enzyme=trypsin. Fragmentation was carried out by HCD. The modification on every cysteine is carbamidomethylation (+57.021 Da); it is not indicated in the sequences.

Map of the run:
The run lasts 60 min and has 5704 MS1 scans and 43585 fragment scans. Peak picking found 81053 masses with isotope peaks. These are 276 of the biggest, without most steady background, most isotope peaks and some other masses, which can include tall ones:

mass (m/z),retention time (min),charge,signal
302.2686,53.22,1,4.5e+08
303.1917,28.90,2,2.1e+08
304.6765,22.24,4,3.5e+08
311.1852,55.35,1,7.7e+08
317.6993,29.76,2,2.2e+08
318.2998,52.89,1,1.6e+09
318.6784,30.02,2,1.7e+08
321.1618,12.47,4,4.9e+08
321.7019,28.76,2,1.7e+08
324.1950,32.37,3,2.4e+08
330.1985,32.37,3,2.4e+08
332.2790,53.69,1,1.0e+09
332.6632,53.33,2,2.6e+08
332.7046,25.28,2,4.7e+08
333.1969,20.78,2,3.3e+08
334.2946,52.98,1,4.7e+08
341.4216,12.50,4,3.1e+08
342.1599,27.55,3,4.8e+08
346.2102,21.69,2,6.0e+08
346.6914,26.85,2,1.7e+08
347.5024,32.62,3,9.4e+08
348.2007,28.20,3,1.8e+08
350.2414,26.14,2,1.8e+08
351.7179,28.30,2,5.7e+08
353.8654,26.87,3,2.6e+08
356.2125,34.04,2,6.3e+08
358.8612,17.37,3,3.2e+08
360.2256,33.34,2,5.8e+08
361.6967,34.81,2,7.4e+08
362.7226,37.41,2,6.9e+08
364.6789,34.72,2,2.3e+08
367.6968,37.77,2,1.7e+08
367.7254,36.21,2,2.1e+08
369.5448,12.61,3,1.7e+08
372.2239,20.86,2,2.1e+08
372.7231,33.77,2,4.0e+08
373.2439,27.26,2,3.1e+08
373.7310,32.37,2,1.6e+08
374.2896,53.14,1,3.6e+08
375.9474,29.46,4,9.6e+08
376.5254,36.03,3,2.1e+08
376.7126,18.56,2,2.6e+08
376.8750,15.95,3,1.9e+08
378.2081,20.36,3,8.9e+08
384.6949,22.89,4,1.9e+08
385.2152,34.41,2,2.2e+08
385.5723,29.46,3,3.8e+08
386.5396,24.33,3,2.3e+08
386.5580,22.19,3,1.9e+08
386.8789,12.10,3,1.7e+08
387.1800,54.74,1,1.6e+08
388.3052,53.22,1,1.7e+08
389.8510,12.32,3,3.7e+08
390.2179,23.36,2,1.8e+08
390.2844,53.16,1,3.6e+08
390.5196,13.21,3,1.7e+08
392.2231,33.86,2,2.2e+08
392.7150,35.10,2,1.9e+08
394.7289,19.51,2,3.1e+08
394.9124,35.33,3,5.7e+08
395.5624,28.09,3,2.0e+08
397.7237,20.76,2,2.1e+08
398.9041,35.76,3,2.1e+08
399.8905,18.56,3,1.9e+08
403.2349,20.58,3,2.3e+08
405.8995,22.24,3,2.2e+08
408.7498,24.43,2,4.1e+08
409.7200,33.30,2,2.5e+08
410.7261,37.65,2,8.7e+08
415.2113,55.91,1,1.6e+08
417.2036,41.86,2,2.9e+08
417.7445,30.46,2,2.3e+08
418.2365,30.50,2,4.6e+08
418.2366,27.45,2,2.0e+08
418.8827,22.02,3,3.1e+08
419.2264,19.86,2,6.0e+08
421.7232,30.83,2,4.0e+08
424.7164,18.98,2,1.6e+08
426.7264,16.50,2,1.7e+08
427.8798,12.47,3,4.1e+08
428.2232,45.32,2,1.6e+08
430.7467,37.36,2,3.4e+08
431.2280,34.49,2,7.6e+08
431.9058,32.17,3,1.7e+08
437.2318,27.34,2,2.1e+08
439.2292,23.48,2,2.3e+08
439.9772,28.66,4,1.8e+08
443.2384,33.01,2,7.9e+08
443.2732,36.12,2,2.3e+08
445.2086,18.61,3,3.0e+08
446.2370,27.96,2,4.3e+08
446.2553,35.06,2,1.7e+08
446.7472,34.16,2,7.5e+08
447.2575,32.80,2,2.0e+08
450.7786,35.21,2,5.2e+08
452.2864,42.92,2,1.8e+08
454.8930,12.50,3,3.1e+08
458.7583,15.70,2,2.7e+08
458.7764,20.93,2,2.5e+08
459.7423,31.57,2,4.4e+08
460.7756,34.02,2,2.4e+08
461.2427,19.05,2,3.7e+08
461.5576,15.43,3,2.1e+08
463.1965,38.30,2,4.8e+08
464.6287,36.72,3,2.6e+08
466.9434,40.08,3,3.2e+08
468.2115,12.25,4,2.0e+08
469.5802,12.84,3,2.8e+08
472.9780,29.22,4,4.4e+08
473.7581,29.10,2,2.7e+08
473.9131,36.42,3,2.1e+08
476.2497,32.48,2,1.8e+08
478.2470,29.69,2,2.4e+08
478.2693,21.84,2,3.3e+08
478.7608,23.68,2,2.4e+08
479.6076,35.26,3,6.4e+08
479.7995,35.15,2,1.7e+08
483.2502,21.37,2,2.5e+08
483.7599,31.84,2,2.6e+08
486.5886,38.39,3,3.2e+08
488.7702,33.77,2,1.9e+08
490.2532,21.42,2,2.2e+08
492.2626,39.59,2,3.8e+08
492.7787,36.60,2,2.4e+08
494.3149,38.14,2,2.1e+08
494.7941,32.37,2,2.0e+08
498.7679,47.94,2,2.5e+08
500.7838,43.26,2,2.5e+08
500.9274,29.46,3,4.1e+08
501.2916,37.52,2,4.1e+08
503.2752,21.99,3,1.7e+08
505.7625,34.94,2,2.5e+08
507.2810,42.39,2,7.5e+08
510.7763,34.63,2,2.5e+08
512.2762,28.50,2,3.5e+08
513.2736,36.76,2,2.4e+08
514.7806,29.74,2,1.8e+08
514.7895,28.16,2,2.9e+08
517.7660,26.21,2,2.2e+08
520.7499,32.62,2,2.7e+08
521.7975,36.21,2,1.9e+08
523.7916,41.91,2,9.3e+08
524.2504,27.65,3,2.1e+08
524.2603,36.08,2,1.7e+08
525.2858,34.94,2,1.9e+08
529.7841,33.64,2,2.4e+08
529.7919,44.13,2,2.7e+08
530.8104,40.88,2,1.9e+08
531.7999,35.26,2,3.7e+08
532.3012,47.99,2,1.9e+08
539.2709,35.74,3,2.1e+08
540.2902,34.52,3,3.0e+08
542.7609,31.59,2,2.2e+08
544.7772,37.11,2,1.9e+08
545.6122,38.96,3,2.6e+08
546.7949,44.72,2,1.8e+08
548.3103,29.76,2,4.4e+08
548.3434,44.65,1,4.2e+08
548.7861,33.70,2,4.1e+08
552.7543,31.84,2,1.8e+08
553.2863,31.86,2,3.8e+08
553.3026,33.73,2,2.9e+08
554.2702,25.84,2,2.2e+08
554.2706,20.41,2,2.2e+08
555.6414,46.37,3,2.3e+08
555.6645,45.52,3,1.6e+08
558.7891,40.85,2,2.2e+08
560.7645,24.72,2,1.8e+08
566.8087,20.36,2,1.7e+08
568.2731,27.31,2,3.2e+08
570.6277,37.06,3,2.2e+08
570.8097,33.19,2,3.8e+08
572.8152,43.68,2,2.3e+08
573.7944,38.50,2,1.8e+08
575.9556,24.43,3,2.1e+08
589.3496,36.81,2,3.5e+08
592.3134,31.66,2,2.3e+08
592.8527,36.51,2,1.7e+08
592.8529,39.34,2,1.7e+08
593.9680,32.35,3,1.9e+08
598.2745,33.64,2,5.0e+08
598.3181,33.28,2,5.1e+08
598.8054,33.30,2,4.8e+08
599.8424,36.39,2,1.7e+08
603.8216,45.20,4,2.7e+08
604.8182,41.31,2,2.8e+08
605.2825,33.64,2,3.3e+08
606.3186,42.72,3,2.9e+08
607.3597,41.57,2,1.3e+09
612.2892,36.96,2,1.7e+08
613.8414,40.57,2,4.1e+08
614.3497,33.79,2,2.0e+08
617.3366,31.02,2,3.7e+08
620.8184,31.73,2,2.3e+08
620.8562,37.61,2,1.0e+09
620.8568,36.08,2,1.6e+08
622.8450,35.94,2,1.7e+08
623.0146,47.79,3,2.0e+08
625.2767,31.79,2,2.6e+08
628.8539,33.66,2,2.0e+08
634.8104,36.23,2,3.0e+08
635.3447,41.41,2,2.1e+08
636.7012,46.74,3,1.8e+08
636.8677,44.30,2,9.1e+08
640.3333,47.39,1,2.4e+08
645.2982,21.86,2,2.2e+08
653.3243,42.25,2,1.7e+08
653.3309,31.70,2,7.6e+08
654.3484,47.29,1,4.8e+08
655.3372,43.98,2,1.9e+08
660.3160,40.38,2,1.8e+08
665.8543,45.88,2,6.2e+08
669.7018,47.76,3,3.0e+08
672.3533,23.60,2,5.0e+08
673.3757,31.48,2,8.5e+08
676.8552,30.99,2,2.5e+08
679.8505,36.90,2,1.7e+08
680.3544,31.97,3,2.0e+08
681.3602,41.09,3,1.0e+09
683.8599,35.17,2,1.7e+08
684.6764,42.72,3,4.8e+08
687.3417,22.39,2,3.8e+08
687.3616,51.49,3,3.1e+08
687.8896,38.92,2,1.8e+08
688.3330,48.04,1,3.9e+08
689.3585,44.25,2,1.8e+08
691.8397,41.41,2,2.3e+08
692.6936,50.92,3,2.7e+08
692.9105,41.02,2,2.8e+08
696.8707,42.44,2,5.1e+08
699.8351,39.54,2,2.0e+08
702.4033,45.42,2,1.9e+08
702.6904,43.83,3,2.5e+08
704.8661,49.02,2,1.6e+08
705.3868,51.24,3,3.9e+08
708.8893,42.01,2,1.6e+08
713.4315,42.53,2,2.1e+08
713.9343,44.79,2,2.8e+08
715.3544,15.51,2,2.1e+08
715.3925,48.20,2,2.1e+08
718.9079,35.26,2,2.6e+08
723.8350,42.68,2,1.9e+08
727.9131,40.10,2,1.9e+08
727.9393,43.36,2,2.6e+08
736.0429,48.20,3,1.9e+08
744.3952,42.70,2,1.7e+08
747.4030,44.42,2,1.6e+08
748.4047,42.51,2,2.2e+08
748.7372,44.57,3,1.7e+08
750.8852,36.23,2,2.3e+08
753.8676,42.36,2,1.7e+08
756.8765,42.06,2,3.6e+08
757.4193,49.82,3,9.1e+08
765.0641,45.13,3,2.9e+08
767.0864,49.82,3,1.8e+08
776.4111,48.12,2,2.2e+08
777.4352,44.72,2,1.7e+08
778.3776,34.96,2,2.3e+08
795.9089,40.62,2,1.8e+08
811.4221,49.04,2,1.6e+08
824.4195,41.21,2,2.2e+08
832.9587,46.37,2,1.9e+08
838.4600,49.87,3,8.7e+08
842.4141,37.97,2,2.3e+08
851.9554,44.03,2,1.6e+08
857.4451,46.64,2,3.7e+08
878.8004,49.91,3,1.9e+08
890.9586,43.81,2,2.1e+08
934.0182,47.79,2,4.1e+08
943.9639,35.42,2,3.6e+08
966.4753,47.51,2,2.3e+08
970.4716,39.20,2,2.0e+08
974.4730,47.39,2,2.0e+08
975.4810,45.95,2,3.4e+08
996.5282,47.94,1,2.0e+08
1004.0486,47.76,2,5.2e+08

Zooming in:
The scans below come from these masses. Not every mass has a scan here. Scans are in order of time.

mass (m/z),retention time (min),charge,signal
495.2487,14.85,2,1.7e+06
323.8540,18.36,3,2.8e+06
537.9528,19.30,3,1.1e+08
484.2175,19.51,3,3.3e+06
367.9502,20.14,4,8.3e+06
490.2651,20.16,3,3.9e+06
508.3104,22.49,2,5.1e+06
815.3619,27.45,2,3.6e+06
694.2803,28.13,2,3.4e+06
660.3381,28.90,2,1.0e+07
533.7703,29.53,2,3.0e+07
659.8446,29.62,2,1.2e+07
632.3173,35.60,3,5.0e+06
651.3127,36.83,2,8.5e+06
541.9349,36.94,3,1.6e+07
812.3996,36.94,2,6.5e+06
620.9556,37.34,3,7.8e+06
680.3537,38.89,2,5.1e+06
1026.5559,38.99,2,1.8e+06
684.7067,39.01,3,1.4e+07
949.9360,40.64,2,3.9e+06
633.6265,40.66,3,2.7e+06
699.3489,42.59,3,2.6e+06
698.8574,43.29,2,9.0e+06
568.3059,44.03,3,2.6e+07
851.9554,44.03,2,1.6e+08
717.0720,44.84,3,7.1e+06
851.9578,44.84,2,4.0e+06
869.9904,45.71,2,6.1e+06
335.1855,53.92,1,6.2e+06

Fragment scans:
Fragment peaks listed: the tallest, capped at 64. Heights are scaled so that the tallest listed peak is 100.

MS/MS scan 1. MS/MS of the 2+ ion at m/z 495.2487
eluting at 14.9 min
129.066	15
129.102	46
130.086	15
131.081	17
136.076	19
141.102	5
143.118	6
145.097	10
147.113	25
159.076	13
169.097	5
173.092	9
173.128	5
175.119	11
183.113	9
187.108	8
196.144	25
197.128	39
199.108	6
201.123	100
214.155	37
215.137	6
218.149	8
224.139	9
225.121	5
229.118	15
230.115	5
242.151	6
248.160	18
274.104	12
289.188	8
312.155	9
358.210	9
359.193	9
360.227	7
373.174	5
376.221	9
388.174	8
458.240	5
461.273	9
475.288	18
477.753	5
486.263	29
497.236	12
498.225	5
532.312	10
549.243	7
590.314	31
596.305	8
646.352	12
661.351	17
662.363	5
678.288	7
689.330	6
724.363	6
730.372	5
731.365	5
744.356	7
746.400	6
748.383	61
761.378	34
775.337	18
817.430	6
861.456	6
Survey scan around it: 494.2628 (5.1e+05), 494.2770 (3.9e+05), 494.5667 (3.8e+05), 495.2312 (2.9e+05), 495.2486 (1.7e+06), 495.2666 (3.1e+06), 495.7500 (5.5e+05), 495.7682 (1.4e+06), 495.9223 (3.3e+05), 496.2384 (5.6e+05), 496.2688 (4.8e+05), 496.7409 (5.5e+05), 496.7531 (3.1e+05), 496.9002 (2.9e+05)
Assigned peaks: 129.102: y1-H2O; 130.086: y1-NH3; 147.113: y1; 201.123: a2; 218.149: y2; 229.118: b2; 289.188: y3; 360.227: y4; 461.273: y5; 532.312: y6; 646.352: y7; 744.356: y8-NH3; 761.378: y8
First choice: DLDNATAAAK
How sure: firm
Other candidates: -

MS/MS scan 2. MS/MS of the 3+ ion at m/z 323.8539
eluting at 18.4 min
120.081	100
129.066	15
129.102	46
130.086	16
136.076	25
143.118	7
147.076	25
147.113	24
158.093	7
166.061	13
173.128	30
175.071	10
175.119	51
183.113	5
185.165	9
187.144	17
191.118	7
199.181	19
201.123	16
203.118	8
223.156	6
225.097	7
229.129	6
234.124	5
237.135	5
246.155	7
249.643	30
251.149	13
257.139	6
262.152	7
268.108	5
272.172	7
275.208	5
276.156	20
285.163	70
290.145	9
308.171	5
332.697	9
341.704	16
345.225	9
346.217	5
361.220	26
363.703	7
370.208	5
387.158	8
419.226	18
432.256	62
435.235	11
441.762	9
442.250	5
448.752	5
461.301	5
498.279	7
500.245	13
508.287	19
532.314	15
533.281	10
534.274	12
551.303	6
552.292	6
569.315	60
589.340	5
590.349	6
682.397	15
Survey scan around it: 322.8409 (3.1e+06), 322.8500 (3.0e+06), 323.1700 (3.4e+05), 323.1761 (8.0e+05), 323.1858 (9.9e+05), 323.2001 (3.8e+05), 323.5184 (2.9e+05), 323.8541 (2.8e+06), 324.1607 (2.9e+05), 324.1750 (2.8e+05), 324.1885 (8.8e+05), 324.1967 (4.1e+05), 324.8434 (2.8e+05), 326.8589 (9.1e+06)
Assigned peaks: 147.076: a2; 158.093: y1-NH3; 175.071: b2; 175.119: y1; 229.129: y2-NH3; 246.155: y2; 276.156: y5-H2O 2+; 285.163: y5 2+; 332.697: y6-H2O 2+; 341.704: y6 2+; 345.225: y3; 432.256: y4; 441.762: y8 2+; 551.303: y5-H2O; 552.292: y5-NH3; 569.315: y5; 682.397: y6
First choice: SSLIHSVAR
How sure: firm
Other candidates: -

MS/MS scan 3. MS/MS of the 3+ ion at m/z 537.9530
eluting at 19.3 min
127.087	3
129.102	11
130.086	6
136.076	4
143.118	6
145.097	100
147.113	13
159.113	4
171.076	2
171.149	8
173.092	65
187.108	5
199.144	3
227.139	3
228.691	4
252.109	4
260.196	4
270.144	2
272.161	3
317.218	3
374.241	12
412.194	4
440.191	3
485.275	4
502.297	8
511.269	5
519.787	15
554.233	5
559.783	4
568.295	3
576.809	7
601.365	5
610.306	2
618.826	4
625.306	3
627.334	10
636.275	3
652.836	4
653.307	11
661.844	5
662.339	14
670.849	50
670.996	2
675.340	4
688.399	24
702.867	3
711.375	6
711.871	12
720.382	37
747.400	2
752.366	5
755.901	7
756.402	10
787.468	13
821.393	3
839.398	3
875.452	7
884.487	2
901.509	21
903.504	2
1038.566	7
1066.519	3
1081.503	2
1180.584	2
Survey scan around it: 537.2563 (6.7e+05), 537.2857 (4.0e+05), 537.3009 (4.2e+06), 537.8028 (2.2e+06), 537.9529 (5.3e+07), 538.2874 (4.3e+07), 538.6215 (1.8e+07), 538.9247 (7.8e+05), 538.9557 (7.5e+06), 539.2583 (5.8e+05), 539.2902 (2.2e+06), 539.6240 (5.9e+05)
Assigned peaks: 129.102: y1-H2O; 130.086: y1-NH3; 145.097: a2; 147.113: y1; 159.113: y3 2+; 173.092: b2; 187.108: int VS; 252.109: int NH; 260.196: y2; 272.161: b3; 317.218: y3; 374.241: y4; 440.191: int STNH; 485.275: y5-NH3; 502.297: y5; 519.787: y10 2+; 568.295: y11-NH3 2+; 576.809: y11 2+; 601.365: y6; 618.826: y12-NH3 2+; 627.334: y12 2+; 661.844: y13-H2O 2+; 662.339: y13-NH3 2+; 670.849: y13 2+; 688.399: y7; 711.375: y14-H2O 2+; 711.871: y14-NH3 2+; 720.382: y14 2+; 755.901: y15 2+; 756.402: y15 2+ isotope; 787.468: y8; 884.487: y9-NH3; 901.509: y9; 1038.566: y10
First choice: TAVSTNHNVSVQGGLK
How sure: fair
Other candidates: -

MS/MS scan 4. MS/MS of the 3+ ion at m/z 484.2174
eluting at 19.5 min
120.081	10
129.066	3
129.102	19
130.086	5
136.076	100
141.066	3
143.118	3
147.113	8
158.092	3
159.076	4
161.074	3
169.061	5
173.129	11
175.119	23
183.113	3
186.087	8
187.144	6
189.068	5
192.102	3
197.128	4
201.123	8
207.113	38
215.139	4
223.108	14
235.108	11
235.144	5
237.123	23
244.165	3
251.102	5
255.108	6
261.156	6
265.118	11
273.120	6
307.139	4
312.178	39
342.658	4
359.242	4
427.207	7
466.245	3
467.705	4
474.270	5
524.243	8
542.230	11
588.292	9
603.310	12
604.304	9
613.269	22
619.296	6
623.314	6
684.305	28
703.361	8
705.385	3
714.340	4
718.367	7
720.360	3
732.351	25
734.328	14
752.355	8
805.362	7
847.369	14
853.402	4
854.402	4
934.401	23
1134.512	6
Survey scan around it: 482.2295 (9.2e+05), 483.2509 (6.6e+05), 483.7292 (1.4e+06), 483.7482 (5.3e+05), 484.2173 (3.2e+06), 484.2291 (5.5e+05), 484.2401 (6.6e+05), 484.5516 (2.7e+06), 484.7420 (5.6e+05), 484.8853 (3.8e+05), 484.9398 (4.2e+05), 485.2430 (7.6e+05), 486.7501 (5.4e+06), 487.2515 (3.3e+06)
Assigned peaks: 136.076: imm Y; 158.092: y1-NH3; 161.074: a2; 173.129: int SL-CO; 175.119: y1; 183.113: int SL-H2O; 186.087: int GQ; 189.068: b2; 201.123: int SL; 207.113: int YA-CO; 223.108: int SY-CO; 235.108: int YA; 251.102: int SY; 255.108: int GQS-H2O; 273.120: int GQS; 307.139: y5 2+; 312.178: y2; 342.658: y6 2+; 427.207: y3; 467.705: y8 2+; 524.243: y9 2+; 542.230: y4; 613.269: y5; 684.305: y6; 847.369: y7; 934.401: y8; 1134.512: y10
First choice: MGQSLSYAADDHR
How sure: firm
Other candidates: -

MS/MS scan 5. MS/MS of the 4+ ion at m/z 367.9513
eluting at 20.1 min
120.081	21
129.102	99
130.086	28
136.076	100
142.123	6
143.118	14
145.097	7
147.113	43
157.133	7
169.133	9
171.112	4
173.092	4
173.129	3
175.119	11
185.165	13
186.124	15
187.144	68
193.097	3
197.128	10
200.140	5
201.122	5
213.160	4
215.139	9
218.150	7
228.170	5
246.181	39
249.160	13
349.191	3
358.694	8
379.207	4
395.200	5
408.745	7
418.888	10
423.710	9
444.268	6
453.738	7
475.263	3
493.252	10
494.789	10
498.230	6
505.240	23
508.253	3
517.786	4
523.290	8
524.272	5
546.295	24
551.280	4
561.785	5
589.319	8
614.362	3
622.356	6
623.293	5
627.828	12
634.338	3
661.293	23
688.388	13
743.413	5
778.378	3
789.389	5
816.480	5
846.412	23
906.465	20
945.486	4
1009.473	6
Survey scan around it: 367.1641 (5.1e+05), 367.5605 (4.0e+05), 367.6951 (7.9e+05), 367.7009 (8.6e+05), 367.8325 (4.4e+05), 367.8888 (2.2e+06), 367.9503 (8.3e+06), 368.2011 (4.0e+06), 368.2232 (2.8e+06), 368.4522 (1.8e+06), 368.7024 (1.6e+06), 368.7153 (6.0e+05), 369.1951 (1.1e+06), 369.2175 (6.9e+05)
Assigned peaks: 129.102: y1-H2O; 130.086: y1-NH3; 136.076: imm Y; 147.113: y1; 186.124: int GK; 187.144: a2; 197.128: b2-H2O; 215.139: b2; 228.170: y2-H2O; 246.181: y2; 418.888: y10 3+; 453.738: y7 2+; 498.230: int ERPD; 517.786: y8 2+; 546.295: y9 2+; 614.362: y5; 627.828: y10 2+; 906.465: y7
First choice: TLYGKYERPDVK
How sure: good
Other candidates: -

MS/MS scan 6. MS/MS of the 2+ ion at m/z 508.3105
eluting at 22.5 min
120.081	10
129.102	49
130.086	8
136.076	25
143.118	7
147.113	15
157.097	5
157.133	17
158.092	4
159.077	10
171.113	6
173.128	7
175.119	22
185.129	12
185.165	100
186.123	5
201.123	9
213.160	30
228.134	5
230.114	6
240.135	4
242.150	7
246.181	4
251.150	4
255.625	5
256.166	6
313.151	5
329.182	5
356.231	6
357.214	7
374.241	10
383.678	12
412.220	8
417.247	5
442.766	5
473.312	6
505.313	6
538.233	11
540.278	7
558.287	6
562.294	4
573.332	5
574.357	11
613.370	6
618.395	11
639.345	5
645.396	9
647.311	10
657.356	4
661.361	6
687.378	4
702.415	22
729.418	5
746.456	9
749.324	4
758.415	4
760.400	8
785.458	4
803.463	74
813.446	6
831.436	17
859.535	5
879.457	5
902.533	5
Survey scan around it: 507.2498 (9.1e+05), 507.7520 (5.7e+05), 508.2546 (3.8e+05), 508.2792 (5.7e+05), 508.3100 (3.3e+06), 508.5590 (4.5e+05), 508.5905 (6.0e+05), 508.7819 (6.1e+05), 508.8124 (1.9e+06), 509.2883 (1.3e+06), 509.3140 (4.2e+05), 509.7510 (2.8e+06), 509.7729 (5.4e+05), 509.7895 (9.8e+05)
Assigned peaks: 129.102: y1-H2O; 130.086: y1-NH3; 147.113: y1; 159.077: int TG; 173.128: int VT-CO; 185.165: a2; 201.123: int VT; 213.160: b2; 228.134: int VQ; 230.114: int TGA; 246.181: y2; 329.182: int TVQ; 356.231: y3-H2O; 357.214: y3-NH3; 374.241: y3; 442.766: y9-H2O 2+; 473.312: y4; 574.357: y5; 645.396: y6; 702.415: y7; 785.458: y8-H2O; 803.463: y8; 902.533: y9
First choice: LVTGATVQVK
How sure: firm
Other candidates: -

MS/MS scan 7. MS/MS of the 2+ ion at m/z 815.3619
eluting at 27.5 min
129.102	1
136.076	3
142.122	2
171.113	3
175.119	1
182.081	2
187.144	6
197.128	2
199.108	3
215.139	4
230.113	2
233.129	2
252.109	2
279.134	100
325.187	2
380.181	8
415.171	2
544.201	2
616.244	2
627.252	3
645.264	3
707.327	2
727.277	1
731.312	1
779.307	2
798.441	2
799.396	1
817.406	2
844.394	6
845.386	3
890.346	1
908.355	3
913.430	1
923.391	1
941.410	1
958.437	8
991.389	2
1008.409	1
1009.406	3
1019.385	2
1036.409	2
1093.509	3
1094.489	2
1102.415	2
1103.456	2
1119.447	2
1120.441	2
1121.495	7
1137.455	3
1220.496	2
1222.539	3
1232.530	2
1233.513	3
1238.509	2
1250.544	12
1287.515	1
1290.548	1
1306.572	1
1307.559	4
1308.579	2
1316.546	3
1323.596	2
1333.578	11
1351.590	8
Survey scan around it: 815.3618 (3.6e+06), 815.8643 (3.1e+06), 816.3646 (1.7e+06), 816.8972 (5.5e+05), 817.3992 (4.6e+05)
Assigned peaks: 136.076: imm Y; 171.113: int TP-CO; 182.081: y1; 187.144: a2; 197.128: b2-H2O; 199.108: int TP; 215.139: b2; 230.113: int TQ; 252.109: int HN; 279.134: y2; 325.187: b3-H2O; 380.181: y3; 415.171: int NYH; 844.394: b7; 923.391: y7; 941.410: b8-NH3; 958.437: b8; 1093.509: a9; 1121.495: b9; 1222.539: a10; 1232.530: b10-H2O; 1233.513: b10-NH3; 1250.544: b10; 1287.515: y10; 1323.596: a11; 1333.578: b11-H2O; 1351.590: b11
First choice: ITQSNYHNYETPY
How sure: firm
Other candidates: -

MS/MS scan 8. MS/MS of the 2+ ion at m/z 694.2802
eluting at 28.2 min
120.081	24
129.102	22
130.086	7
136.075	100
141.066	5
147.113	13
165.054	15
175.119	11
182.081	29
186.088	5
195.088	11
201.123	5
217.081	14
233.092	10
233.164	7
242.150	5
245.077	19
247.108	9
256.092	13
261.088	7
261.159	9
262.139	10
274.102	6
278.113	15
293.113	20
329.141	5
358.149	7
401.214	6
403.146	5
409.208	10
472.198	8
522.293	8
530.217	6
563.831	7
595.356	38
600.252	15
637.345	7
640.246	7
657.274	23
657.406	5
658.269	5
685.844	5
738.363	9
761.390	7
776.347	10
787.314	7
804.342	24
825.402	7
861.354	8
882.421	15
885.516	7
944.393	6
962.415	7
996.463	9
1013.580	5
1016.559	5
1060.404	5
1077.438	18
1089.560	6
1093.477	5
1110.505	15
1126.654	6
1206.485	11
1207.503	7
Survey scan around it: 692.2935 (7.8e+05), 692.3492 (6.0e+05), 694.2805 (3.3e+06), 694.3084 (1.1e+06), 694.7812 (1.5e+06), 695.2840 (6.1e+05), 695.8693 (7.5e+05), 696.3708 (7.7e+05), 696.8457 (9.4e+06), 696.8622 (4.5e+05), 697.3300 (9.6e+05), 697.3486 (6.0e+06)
Assigned peaks: 120.081: imm F; 136.075: imm Y; 182.081: y1; 186.088: int QG; 195.088: b2; 217.081: int TD; 245.077: int DE; 256.092: int GTD-H2O; 274.102: int GTD; 278.113: int YN; 293.113: y2-H2O; 329.141: b6 2+; 358.149: b3; 403.146: int GTDE; 472.198: b4; 530.217: b10-H2O 2+; 600.252: b5; 640.246: b6-NH3; 657.274: b6; 776.347: a7; 787.314: b7-NH3; 804.342: b7; 944.393: b9-H2O; 962.415: b9; 1060.404: b10-NH3; 1077.438: b10; 1206.485: b11
First choice: HGYNQGFGTDEY
How sure: firm
Other candidates: -

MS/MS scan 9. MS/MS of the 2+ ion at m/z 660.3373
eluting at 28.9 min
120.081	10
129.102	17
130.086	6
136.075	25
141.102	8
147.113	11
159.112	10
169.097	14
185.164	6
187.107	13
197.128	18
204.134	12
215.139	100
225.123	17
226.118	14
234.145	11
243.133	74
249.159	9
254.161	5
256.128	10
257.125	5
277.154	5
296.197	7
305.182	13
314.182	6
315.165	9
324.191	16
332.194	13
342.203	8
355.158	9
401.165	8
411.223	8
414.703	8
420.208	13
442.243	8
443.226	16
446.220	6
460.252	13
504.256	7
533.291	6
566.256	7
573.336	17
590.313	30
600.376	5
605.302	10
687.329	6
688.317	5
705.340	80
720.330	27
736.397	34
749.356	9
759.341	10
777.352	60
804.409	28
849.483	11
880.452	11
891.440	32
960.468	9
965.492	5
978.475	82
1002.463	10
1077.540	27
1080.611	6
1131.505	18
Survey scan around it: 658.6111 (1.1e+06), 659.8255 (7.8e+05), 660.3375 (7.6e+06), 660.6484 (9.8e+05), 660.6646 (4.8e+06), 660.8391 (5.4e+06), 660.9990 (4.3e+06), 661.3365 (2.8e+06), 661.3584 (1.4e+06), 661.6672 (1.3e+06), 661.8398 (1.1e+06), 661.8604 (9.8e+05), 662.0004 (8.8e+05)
Assigned peaks: 129.102: y1-H2O; 130.086: y1-NH3; 147.113: y1; 159.112: int VS-CO; 169.097: int VS-H2O; 187.107: int VS; 215.139: a2; 225.123: b2-H2O; 234.145: y2; 243.133: b2; 305.182: y3; 324.191: b3-H2O; 342.203: b3; 401.165: int N(deam)GLD; 411.223: b4-H2O; 420.208: y4; 446.220: y9 2+; 533.291: y5; 590.313: y6; 687.329: y7-H2O; 688.317: y7-NH3; 705.340: y7; 804.409: y8; 891.440: y9; 960.468: y10-H2O; 978.475: y10; 1077.540: y11
First choice: ELVSSVN(deam)GLDASK
How sure: firm
Other candidates: -

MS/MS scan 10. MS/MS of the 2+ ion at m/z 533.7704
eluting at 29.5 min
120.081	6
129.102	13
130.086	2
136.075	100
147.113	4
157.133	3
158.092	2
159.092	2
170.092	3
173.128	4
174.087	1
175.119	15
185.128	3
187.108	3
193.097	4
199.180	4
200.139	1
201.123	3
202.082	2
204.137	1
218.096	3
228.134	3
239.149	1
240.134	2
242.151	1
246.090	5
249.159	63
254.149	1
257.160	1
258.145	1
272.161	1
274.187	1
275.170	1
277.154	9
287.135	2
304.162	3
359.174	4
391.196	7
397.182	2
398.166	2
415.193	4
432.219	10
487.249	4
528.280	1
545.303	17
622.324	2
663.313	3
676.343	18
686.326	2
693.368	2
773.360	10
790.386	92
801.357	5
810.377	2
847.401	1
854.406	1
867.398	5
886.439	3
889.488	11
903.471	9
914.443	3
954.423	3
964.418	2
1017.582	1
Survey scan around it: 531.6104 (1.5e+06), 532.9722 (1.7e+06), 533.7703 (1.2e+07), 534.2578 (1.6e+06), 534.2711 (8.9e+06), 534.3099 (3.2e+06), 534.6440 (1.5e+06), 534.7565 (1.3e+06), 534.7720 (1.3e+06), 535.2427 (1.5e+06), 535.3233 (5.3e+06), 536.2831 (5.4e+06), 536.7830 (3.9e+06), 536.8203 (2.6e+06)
Assigned peaks: 136.075: imm Y; 158.092: y1-NH3; 175.119: y1; 200.139: int IN-CO; 218.096: int NM-CO; 228.134: int IN; 242.151: int IQ; 246.090: int NM; 249.159: a2; 277.154: b2; 287.135: y2-NH3; 304.162: y2; 359.174: int INM; 391.196: b3; 415.193: y3-NH3; 432.219: y3; 528.280: y4-NH3; 545.303: y4; 676.343: y5; 773.360: y6-NH3; 790.386: y6; 886.439: y7-NH3; 903.471: y7
First choice: YINMIQER
How sure: firm
Other candidates: -

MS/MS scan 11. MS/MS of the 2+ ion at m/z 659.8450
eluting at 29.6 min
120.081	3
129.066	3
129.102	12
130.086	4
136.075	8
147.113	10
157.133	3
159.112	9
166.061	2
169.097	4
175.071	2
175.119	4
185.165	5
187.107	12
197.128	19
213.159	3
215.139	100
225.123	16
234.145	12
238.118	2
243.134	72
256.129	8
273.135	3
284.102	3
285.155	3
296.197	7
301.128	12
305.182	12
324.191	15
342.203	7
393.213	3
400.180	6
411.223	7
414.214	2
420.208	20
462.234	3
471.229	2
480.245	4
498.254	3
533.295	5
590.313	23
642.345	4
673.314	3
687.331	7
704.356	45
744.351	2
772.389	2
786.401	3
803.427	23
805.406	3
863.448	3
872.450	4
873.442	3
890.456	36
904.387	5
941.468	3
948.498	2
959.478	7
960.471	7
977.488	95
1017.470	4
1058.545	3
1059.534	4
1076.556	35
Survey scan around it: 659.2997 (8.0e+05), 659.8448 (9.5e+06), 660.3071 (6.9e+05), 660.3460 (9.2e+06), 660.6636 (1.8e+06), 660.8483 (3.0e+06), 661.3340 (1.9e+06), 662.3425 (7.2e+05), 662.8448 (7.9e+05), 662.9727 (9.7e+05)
Compared with scan 9, the neutral mass is about 0.98 Da lighter. Shared peaks include scan 9's b2, b3, y1, y2, y3, y4, y5 and y6. Moved by the same mass: scan 9's y7 to 704.356, y8 to 803.427, y9 to 890.456, y10 to 977.488, y11 to 1076.556.
Assigned peaks: 129.102: y1-H2O; 130.086: y1-NH3; 147.113: y1; 159.112: int VS-CO; 169.097: int VS-H2O; 175.071: int SS; 185.165: int LV-CO; 187.107: int VS; 213.159: int LV; 215.139: a2; 225.123: b2-H2O; 234.145: y2; 243.134: b2; 285.155: int NGL; 305.182: y3; 324.191: b3-H2O; 342.203: b3; 393.213: y8-H2O 2+; 400.180: int NGLD; 411.223: b4-H2O; 420.208: y4; 480.245: y10-H2O 2+; 498.254: b5-H2O; 533.295: y5; 590.313: y6; 687.331: y7-NH3; 704.356: y7; 786.401: b8; 803.427: y8; 872.450: y9-H2O; 890.456: y9; 959.478: y10-H2O; 960.471: y10-NH3; 977.488: y10; 1058.545: y11-H2O; 1059.534: y11-NH3; 1076.556: y11
First choice: ELVSSVNGLDASK
How sure: firm
Other candidates: -

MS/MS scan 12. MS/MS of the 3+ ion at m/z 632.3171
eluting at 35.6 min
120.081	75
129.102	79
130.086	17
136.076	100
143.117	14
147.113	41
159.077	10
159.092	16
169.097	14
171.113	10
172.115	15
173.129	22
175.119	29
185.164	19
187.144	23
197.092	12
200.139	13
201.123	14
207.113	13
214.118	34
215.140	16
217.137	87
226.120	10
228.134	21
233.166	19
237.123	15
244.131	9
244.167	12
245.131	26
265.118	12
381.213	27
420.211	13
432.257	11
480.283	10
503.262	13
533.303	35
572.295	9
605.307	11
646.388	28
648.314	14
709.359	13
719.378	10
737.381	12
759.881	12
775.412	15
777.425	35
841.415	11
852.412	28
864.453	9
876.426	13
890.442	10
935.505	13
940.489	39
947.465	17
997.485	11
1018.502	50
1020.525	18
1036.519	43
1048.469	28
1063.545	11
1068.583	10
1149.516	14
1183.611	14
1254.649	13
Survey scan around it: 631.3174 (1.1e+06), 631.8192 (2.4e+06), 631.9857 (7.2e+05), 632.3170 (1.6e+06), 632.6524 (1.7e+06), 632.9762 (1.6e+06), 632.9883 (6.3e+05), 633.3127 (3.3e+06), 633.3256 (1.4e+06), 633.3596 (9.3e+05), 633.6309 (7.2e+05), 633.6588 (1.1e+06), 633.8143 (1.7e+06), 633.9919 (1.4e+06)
Assigned peaks: 136.076: imm Y; 175.119: y1; 197.092: b2-NH3; 214.118: b2; 432.257: y4; 533.303: y5; 646.388: y6; 709.359: y12 2+; 759.881: y13 2+; 777.425: y7; 841.415: y14 2+; 940.489: y8; 1068.583: y9; 1183.611: y10; 1254.649: y11
First choice: VNYTYADKYMLTASVR
How sure: firm
Other candidates: -

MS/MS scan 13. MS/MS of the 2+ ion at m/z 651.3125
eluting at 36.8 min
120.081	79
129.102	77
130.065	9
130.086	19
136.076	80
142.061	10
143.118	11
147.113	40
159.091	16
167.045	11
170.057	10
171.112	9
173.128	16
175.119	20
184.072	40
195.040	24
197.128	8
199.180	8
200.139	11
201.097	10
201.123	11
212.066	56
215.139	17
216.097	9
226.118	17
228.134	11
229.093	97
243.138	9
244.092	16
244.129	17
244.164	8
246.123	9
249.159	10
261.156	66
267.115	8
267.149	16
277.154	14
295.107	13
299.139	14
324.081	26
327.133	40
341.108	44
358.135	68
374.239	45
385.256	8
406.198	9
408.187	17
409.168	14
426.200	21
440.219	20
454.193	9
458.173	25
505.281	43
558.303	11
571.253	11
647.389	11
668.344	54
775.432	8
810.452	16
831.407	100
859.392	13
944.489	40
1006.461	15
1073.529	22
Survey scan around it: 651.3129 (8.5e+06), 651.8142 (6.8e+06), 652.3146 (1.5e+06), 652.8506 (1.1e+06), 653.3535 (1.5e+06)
Assigned peaks: 129.102: y1-H2O; 130.086: y1-NH3; 136.076: imm Y; 147.113: y1; 200.139: int LN-CO; 201.097: a2; 212.066: b2-NH3; 216.097: int NE-CO; 228.134: int LN; 229.093: b2; 244.092: int NE; 244.129: y2-NH3; 249.159: int IY-CO; 261.156: y2; 277.154: int IY; 299.139: int YY-CO; 327.133: int YY; 341.108: b3-NH3; 358.135: b3; 374.239: y3; 406.198: int EIY; 440.219: int IYY; 454.193: b4-NH3; 458.173: int YYM; 505.281: y4; 668.344: y5; 831.407: y6; 944.489: y7; 1073.529: y8
First choice: NNEIYYMLNK
How sure: firm
Other candidates: -

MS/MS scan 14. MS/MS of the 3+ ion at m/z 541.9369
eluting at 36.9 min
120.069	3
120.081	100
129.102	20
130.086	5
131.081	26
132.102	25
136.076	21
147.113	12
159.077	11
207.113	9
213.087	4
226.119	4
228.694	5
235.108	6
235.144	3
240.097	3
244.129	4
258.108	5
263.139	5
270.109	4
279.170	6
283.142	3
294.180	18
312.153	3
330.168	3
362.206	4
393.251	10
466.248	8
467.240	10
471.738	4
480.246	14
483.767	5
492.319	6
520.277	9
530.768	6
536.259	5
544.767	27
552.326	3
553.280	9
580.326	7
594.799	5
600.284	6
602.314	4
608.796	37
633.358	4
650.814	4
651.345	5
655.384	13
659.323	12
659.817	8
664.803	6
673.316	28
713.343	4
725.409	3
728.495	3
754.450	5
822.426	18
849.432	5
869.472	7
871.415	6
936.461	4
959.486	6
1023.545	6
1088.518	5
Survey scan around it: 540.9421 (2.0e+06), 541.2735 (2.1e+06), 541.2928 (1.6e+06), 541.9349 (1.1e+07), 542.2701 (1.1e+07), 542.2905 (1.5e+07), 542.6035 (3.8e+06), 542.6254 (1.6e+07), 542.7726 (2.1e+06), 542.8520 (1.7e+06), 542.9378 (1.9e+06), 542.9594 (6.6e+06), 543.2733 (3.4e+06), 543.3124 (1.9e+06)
Assigned peaks: 120.081: imm F; 132.102: y1; 136.076: imm Y; 240.097: int EQ-H2O; 258.108: int EQ; 279.170: y2; 467.240: b3; 480.246: b8 2+; 536.259: p-NH3 3+; 544.767: b9 2+; 552.326: a4; 580.326: b4; 600.284: b10-NH3 2+; 608.796: b10 2+; 664.803: b11-NH3 2+; 673.316: b11 2+; 822.426: b7; 959.486: b8; 1088.518: b9
First choice: RFYLAGNHEQEFL
How sure: firm
Other candidates: -

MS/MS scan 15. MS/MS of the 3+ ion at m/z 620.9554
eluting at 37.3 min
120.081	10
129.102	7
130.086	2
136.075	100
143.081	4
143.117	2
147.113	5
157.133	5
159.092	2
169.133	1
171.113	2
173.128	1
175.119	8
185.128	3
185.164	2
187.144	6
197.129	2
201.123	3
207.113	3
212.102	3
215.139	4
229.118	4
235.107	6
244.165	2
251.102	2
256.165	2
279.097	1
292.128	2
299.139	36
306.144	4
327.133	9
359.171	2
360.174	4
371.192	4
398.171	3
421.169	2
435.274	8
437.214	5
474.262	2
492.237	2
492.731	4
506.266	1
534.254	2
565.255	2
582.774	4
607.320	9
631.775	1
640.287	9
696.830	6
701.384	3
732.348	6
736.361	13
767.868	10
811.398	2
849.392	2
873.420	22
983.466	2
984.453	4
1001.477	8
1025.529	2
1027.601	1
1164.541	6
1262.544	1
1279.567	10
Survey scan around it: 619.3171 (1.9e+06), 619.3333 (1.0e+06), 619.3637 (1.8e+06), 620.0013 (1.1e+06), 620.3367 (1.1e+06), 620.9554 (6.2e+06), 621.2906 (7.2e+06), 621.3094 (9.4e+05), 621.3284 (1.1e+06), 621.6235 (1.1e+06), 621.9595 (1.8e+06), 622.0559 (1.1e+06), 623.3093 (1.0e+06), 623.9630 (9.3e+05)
Assigned peaks: 120.081: imm F; 136.075: imm Y; 143.081: int AA; 157.133: int AI-CO; 175.119: y1; 185.128: int AI; 201.123: int ID-CO; 207.113: int YA-CO; 229.118: int ID; 235.107: int YA; 251.102: int DY-CO; 256.165: int AAI; 279.097: int DY; 292.128: int YQ; 299.139: a2; 306.144: int YAA; 327.133: b2; 360.174: y6-NH3 2+; 371.192: int AAID; 398.171: b3; 435.274: y3; 437.214: y7 2+; 492.237: y8-H2O 2+; 492.731: y8-NH3 2+; 582.774: y9 2+; 607.320: y5; 631.775: y10-NH3 2+; 640.287: y10 2+; 696.830: y11 2+; 732.348: y12 2+; 736.361: y6; 767.868: y13 2+; 849.392: y14 2+; 873.420: y7; 983.466: y8-H2O; 984.453: y8-NH3; 1001.477: y8; 1164.541: y9; 1262.544: y10-NH3; 1279.567: y10
First choice: YYAAIDYQHEGDLFR
How sure: firm
Other candidates: -

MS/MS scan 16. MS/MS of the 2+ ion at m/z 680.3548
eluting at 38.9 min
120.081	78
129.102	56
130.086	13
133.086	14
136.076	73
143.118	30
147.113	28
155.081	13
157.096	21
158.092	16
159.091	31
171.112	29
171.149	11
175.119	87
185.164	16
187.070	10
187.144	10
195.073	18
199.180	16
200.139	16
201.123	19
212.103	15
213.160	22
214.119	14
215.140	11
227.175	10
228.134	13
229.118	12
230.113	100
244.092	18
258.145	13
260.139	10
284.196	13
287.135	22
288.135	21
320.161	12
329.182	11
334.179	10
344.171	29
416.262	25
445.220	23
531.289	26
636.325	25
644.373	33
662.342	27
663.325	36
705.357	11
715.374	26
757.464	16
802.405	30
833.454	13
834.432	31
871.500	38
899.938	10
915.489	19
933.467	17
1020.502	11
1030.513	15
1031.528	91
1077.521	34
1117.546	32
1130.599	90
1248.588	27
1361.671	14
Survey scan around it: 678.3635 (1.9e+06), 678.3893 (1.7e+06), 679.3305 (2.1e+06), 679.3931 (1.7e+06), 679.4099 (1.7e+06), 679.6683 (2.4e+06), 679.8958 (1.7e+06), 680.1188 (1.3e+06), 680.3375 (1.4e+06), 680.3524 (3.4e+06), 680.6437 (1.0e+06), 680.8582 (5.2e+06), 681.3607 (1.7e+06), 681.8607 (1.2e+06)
Assigned peaks: 158.092: y1-NH3; 175.119: y1; 212.103: b2-H2O; 230.113: b2; 329.182: b3; 416.262: y3; 531.289: y4; 644.373: y5; 757.464: y6; 871.500: y7; 1031.528: y8; 1130.599: y9
First choice: TQVCNLLDQIR
How sure: firm
Other candidates: -

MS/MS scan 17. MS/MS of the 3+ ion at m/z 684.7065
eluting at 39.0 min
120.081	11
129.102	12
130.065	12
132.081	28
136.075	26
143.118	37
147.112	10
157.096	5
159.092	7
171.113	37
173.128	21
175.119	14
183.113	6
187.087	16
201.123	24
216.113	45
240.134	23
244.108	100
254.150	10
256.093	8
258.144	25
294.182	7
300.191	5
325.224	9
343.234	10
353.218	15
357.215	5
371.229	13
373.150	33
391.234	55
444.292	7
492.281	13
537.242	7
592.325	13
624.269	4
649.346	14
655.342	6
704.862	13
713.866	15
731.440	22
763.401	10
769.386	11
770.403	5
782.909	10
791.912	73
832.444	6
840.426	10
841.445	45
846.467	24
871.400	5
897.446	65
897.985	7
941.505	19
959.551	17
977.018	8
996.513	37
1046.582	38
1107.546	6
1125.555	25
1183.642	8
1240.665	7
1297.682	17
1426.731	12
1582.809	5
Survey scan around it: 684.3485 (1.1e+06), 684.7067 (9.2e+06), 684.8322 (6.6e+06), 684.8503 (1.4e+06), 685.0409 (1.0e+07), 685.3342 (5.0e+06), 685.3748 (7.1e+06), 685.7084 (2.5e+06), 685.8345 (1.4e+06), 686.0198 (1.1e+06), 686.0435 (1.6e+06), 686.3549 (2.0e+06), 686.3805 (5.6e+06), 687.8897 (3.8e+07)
Assigned peaks: 129.102: int VG-CO; 143.118: a2; 157.096: int VG; 171.113: b2; 173.128: int SL-CO; 175.119: y1; 183.113: int SL-H2O; 201.123: int SL; 240.134: b3-H2O; 258.144: b3; 300.191: int SLV; 343.234: a4; 353.218: b4-H2O; 357.215: y7-H2O 2+; 371.229: b4; 444.292: y4; 592.325: y11 2+; 649.346: y13 2+; 704.862: b15 2+; 713.866: y14 2+; 731.440: y7; 763.401: y15 2+; 782.909: y16-H2O 2+; 791.912: y16 2+; 832.444: y17-H2O 2+; 841.445: y17 2+; 846.467: y8; 897.985: y18 2+; 941.505: y19 2+; 959.551: y9; 977.018: y20 2+; 1046.582: y10; 1183.642: y11; 1240.665: y12; 1297.682: y13; 1426.731: y14; 1582.809: y16
First choice: VASLVGVEGGHSIDSSLGVLR
How sure: firm
Other candidates: -

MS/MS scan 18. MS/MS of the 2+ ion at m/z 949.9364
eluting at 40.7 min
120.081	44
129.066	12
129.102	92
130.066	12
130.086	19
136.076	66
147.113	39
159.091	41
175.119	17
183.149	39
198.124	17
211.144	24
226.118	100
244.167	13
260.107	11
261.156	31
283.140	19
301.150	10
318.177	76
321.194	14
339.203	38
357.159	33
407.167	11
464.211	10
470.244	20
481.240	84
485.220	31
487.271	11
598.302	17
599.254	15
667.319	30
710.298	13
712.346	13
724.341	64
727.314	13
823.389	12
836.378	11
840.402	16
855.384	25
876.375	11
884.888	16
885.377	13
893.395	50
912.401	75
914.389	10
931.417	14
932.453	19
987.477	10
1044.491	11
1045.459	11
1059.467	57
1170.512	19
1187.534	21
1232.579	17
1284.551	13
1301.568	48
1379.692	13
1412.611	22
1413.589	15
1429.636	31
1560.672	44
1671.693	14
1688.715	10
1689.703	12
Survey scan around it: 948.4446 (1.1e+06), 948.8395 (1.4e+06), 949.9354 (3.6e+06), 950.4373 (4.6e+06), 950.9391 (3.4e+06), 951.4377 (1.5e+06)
Assigned peaks: 120.081: imm F; 129.102: y1-H2O; 130.086: y1-NH3; 136.076: imm Y; 147.113: y1; 159.091: imm W; 183.149: a2; 198.124: int PQ-CO; 211.144: b2; 226.118: int PQ; 260.107: int QM; 261.156: y2; 301.150: y3-NH3; 318.177: y3; 321.194: b3-H2O; 339.203: b3; 357.159: int PQM; 464.211: y4-NH3; 470.244: b4; 481.240: y4; 485.220: int PQMQ; 598.302: b5; 667.319: y5; 712.346: b6; 724.341: y6; 727.314: int PQMQNQ; 840.402: b7; 855.384: y7; 884.888: y15-NH3 2+; 893.395: y15 2+; 912.401: y8; 987.477: b8; 1044.491: b9; 1059.467: y9; 1170.512: y10-NH3; 1187.534: y10; 1284.551: y11-NH3; 1301.568: y11; 1412.611: y12-NH3; 1429.636: y12; 1560.672: y13; 1671.693: y14-NH3; 1688.715: y14
First choice: LPQMQNQFGMGWYGNK
How sure: firm
Other candidates: -

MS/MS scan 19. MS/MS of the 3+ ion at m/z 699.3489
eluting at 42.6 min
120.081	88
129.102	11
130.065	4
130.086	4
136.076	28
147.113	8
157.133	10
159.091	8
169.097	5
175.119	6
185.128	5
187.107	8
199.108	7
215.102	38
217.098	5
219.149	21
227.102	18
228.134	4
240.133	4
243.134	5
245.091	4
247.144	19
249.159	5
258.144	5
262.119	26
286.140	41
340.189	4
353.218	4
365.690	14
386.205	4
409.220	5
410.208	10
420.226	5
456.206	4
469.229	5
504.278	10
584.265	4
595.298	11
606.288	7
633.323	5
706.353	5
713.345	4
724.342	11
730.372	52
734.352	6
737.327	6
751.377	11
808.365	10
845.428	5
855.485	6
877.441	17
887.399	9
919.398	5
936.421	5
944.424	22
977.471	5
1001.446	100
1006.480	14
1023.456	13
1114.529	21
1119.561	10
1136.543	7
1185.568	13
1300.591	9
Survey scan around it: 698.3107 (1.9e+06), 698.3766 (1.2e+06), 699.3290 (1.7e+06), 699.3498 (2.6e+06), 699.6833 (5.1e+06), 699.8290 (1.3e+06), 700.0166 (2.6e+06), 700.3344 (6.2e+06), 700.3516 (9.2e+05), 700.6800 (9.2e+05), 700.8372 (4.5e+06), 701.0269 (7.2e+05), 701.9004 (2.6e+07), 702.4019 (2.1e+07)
Assigned peaks: 120.081: imm F; 129.102: y1-H2O; 130.086: y1-NH3; 136.076: imm Y; 147.113: y1; 219.149: a2; 228.134: int LGG; 247.144: b2; 258.144: y2-NH3; 340.189: int PEI; 365.690: y6 2+; 386.205: y3-NH3; 410.208: b3; 456.206: int PETQ; 469.229: int PEIE; 504.278: y4; 584.265: int PETQQ; 633.323: y5; 713.345: y6-NH3; 730.372: y6; 734.352: b7-NH3; 751.377: b7; 877.441: y7; 977.471: b9; 1006.480: y8; 1119.561: y9
First choice: VFYLGGNPEIEFPETQQK
How sure: firm
Other candidates: -

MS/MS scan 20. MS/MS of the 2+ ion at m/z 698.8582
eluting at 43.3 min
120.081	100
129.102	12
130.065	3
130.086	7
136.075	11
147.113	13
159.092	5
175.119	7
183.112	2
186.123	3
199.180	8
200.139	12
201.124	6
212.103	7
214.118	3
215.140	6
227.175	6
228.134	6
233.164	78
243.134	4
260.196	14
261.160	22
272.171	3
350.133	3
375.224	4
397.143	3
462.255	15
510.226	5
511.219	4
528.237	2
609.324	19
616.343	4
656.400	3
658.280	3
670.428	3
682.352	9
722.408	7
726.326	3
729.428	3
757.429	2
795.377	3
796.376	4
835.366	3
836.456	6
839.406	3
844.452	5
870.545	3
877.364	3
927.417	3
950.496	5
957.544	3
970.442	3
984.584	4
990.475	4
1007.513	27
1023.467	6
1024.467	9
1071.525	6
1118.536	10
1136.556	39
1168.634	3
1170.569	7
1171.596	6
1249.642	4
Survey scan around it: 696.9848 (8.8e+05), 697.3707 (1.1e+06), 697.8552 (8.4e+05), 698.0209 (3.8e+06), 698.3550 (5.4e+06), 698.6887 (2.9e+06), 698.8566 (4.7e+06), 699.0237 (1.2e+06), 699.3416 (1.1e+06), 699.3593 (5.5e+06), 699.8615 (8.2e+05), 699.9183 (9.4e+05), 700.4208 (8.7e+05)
Assigned peaks: 120.081: imm F; 129.102: y1-H2O; 130.086: y1-NH3; 147.113: y1; 200.139: int NL-CO; 215.140: int LE-CO; 228.134: int NL; 233.164: a2; 243.134: int LE; 260.196: y2; 261.160: b2; 350.133: int FSD; 375.224: y3; 462.255: y4; 609.324: y5; 658.280: b6-NH3; 722.408: y6; 836.456: y7; 950.496: y8; 1007.513: y9; 1136.556: y10; 1249.642: y11
First choice: FLEGNNLFSDLK
How sure: firm
Other candidates: -

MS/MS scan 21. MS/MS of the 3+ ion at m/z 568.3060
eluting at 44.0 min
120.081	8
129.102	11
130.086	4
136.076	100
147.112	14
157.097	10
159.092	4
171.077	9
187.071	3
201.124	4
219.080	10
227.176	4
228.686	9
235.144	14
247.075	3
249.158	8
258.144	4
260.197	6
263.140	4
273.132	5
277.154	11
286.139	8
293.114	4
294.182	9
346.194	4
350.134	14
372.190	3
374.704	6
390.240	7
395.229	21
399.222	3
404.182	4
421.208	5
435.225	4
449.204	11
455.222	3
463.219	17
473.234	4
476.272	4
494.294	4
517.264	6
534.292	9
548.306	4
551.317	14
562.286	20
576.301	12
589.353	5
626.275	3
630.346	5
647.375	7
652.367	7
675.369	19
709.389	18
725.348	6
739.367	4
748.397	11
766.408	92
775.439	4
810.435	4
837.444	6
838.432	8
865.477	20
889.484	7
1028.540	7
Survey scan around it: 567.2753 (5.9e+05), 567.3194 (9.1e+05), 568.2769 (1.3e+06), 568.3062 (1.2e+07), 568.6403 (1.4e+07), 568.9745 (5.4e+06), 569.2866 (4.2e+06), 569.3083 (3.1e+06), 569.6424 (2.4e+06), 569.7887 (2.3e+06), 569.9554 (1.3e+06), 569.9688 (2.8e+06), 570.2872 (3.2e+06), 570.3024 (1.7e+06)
Assigned peaks: 120.081: imm F; 129.102: a2; 130.086: y1-NH3; 136.076: imm Y; 147.112: y1; 157.097: b2; 187.071: int GE; 201.124: int VT; 227.176: int IL; 235.144: int YV-CO; 258.144: a3; 263.140: int YV; 277.154: y2-NH3; 286.139: b3; 293.114: int EY; 294.182: y2; 346.194: y7-H2O 2+; 350.134: int GEY; 374.704: y8-H2O 2+; 390.240: int YIL; 395.229: y3; 421.208: a4; 449.204: b4; 463.219: int GEYI; 494.294: y4; 534.292: y5-NH3; 551.317: y5; 562.286: b5; 647.375: a6; 652.367: y6; 675.369: b6; 709.389: y7; 748.397: y8-H2O; 766.408: y8; 810.435: a7; 838.432: b7; 865.477: y9; 1028.540: y10
First choice: VGEYILYVGGTGVTFK
How sure: firm
Other candidates: -

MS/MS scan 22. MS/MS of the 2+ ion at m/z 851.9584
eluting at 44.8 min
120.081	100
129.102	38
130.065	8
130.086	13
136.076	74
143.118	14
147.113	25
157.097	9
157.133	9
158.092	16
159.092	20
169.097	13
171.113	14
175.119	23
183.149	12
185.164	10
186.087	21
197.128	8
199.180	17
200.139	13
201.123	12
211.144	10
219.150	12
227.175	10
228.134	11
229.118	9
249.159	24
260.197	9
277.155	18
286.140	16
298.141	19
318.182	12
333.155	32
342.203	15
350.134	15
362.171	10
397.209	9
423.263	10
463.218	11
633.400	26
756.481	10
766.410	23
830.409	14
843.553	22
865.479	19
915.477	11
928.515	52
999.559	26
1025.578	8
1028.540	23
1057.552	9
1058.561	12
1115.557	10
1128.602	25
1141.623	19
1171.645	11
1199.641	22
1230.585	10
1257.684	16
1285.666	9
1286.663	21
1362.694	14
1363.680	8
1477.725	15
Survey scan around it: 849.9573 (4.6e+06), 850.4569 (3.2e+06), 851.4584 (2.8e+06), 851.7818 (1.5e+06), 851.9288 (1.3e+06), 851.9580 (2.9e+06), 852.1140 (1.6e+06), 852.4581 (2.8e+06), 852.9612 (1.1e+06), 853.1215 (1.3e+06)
The same neutral mass as scan 21, at another charge. The peaks in common include scan 21's b2, b3, y1, y8, y9 and y10.
Assigned peaks: 120.081: imm F; 129.102: a2; 130.086: y1-NH3; 136.076: imm Y; 147.113: y1; 157.097: b2; 277.155: y2-NH3; 286.140: b3; 350.134: int GEY; 463.218: int GEYI; 766.410: y8; 865.479: y9; 1028.540: y10; 1141.623: y11
First choice: VGEYILYVGGTGVTFK
How sure: good
Other candidates: -

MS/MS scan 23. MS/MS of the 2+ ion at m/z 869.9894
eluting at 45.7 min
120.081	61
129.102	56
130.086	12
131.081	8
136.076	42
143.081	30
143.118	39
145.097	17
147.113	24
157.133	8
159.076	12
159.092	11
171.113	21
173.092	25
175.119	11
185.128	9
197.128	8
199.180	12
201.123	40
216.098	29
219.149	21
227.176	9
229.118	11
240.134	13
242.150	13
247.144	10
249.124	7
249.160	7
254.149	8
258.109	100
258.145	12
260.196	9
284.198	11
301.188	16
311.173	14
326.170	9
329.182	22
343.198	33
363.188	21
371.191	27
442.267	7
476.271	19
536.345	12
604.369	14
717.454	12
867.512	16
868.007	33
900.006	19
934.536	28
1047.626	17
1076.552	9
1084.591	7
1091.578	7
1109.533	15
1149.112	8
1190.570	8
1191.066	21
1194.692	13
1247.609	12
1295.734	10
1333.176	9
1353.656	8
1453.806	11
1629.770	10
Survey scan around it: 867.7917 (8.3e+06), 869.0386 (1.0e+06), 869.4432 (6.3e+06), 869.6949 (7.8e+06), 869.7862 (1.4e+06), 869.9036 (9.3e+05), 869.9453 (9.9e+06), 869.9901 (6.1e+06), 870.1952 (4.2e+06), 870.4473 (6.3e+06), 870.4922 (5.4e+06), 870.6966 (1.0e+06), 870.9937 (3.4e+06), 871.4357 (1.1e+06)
Assigned peaks: 120.081: imm F; 129.102: y1-H2O; 130.086: y1-NH3; 136.076: imm Y; 145.097: a2; 147.113: y1; 173.092: b2; 242.150: int AIG; 260.196: y2; 343.198: b4; 536.345: y4; 934.536: y8; 1047.626: y9; 1194.692: y10; 1295.734: y11; 1453.806: y13
First choice: TAIGTTFLGNNIYLLK
How sure: firm
Other candidates: -

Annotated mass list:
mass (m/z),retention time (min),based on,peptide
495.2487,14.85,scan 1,DLDNATAAAK
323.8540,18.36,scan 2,SSLIHSVAR
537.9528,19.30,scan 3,TAVSTNHNVSVQGGLK (uncertain)
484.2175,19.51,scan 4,MGQSLSYAADDHR
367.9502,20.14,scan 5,TLYGKYERPDVK
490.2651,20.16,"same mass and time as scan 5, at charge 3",TLYGKYERPDVK
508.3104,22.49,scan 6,LVTGATVQVK
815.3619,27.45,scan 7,ITQSNYHNYETPY
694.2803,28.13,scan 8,HGYNQGFGTDEY
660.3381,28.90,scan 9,ELVSSVN(deam)GLDASK
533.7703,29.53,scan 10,YINMIQER
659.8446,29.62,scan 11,ELVSSVNGLDASK
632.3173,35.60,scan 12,VNYTYADKYMLTASVR
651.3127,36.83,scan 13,NNEIYYMLNK
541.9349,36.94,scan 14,RFYLAGNHEQEFL
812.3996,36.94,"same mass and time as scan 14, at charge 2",RFYLAGNHEQEFL
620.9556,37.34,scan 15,YYAAIDYQHEGDLFR
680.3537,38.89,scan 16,TQVCNLLDQIR
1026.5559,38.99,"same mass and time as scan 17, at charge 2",VASLVGVEGGHSIDSSLGVLR
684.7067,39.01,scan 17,VASLVGVEGGHSIDSSLGVLR
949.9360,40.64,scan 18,LPQMQNQFGMGWYGNK
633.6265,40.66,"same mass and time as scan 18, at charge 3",LPQMQNQFGMGWYGNK
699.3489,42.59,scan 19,VFYLGGNPEIEFPETQQK
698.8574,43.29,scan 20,FLEGNNLFSDLK
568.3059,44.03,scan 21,VGEYILYVGGTGVTFK
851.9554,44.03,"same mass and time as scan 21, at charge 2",VGEYILYVGGTGVTFK
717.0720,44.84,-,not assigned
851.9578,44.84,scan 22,VGEYILYVGGTGVTFK
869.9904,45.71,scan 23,TAIGTTFLGNNIYLLK
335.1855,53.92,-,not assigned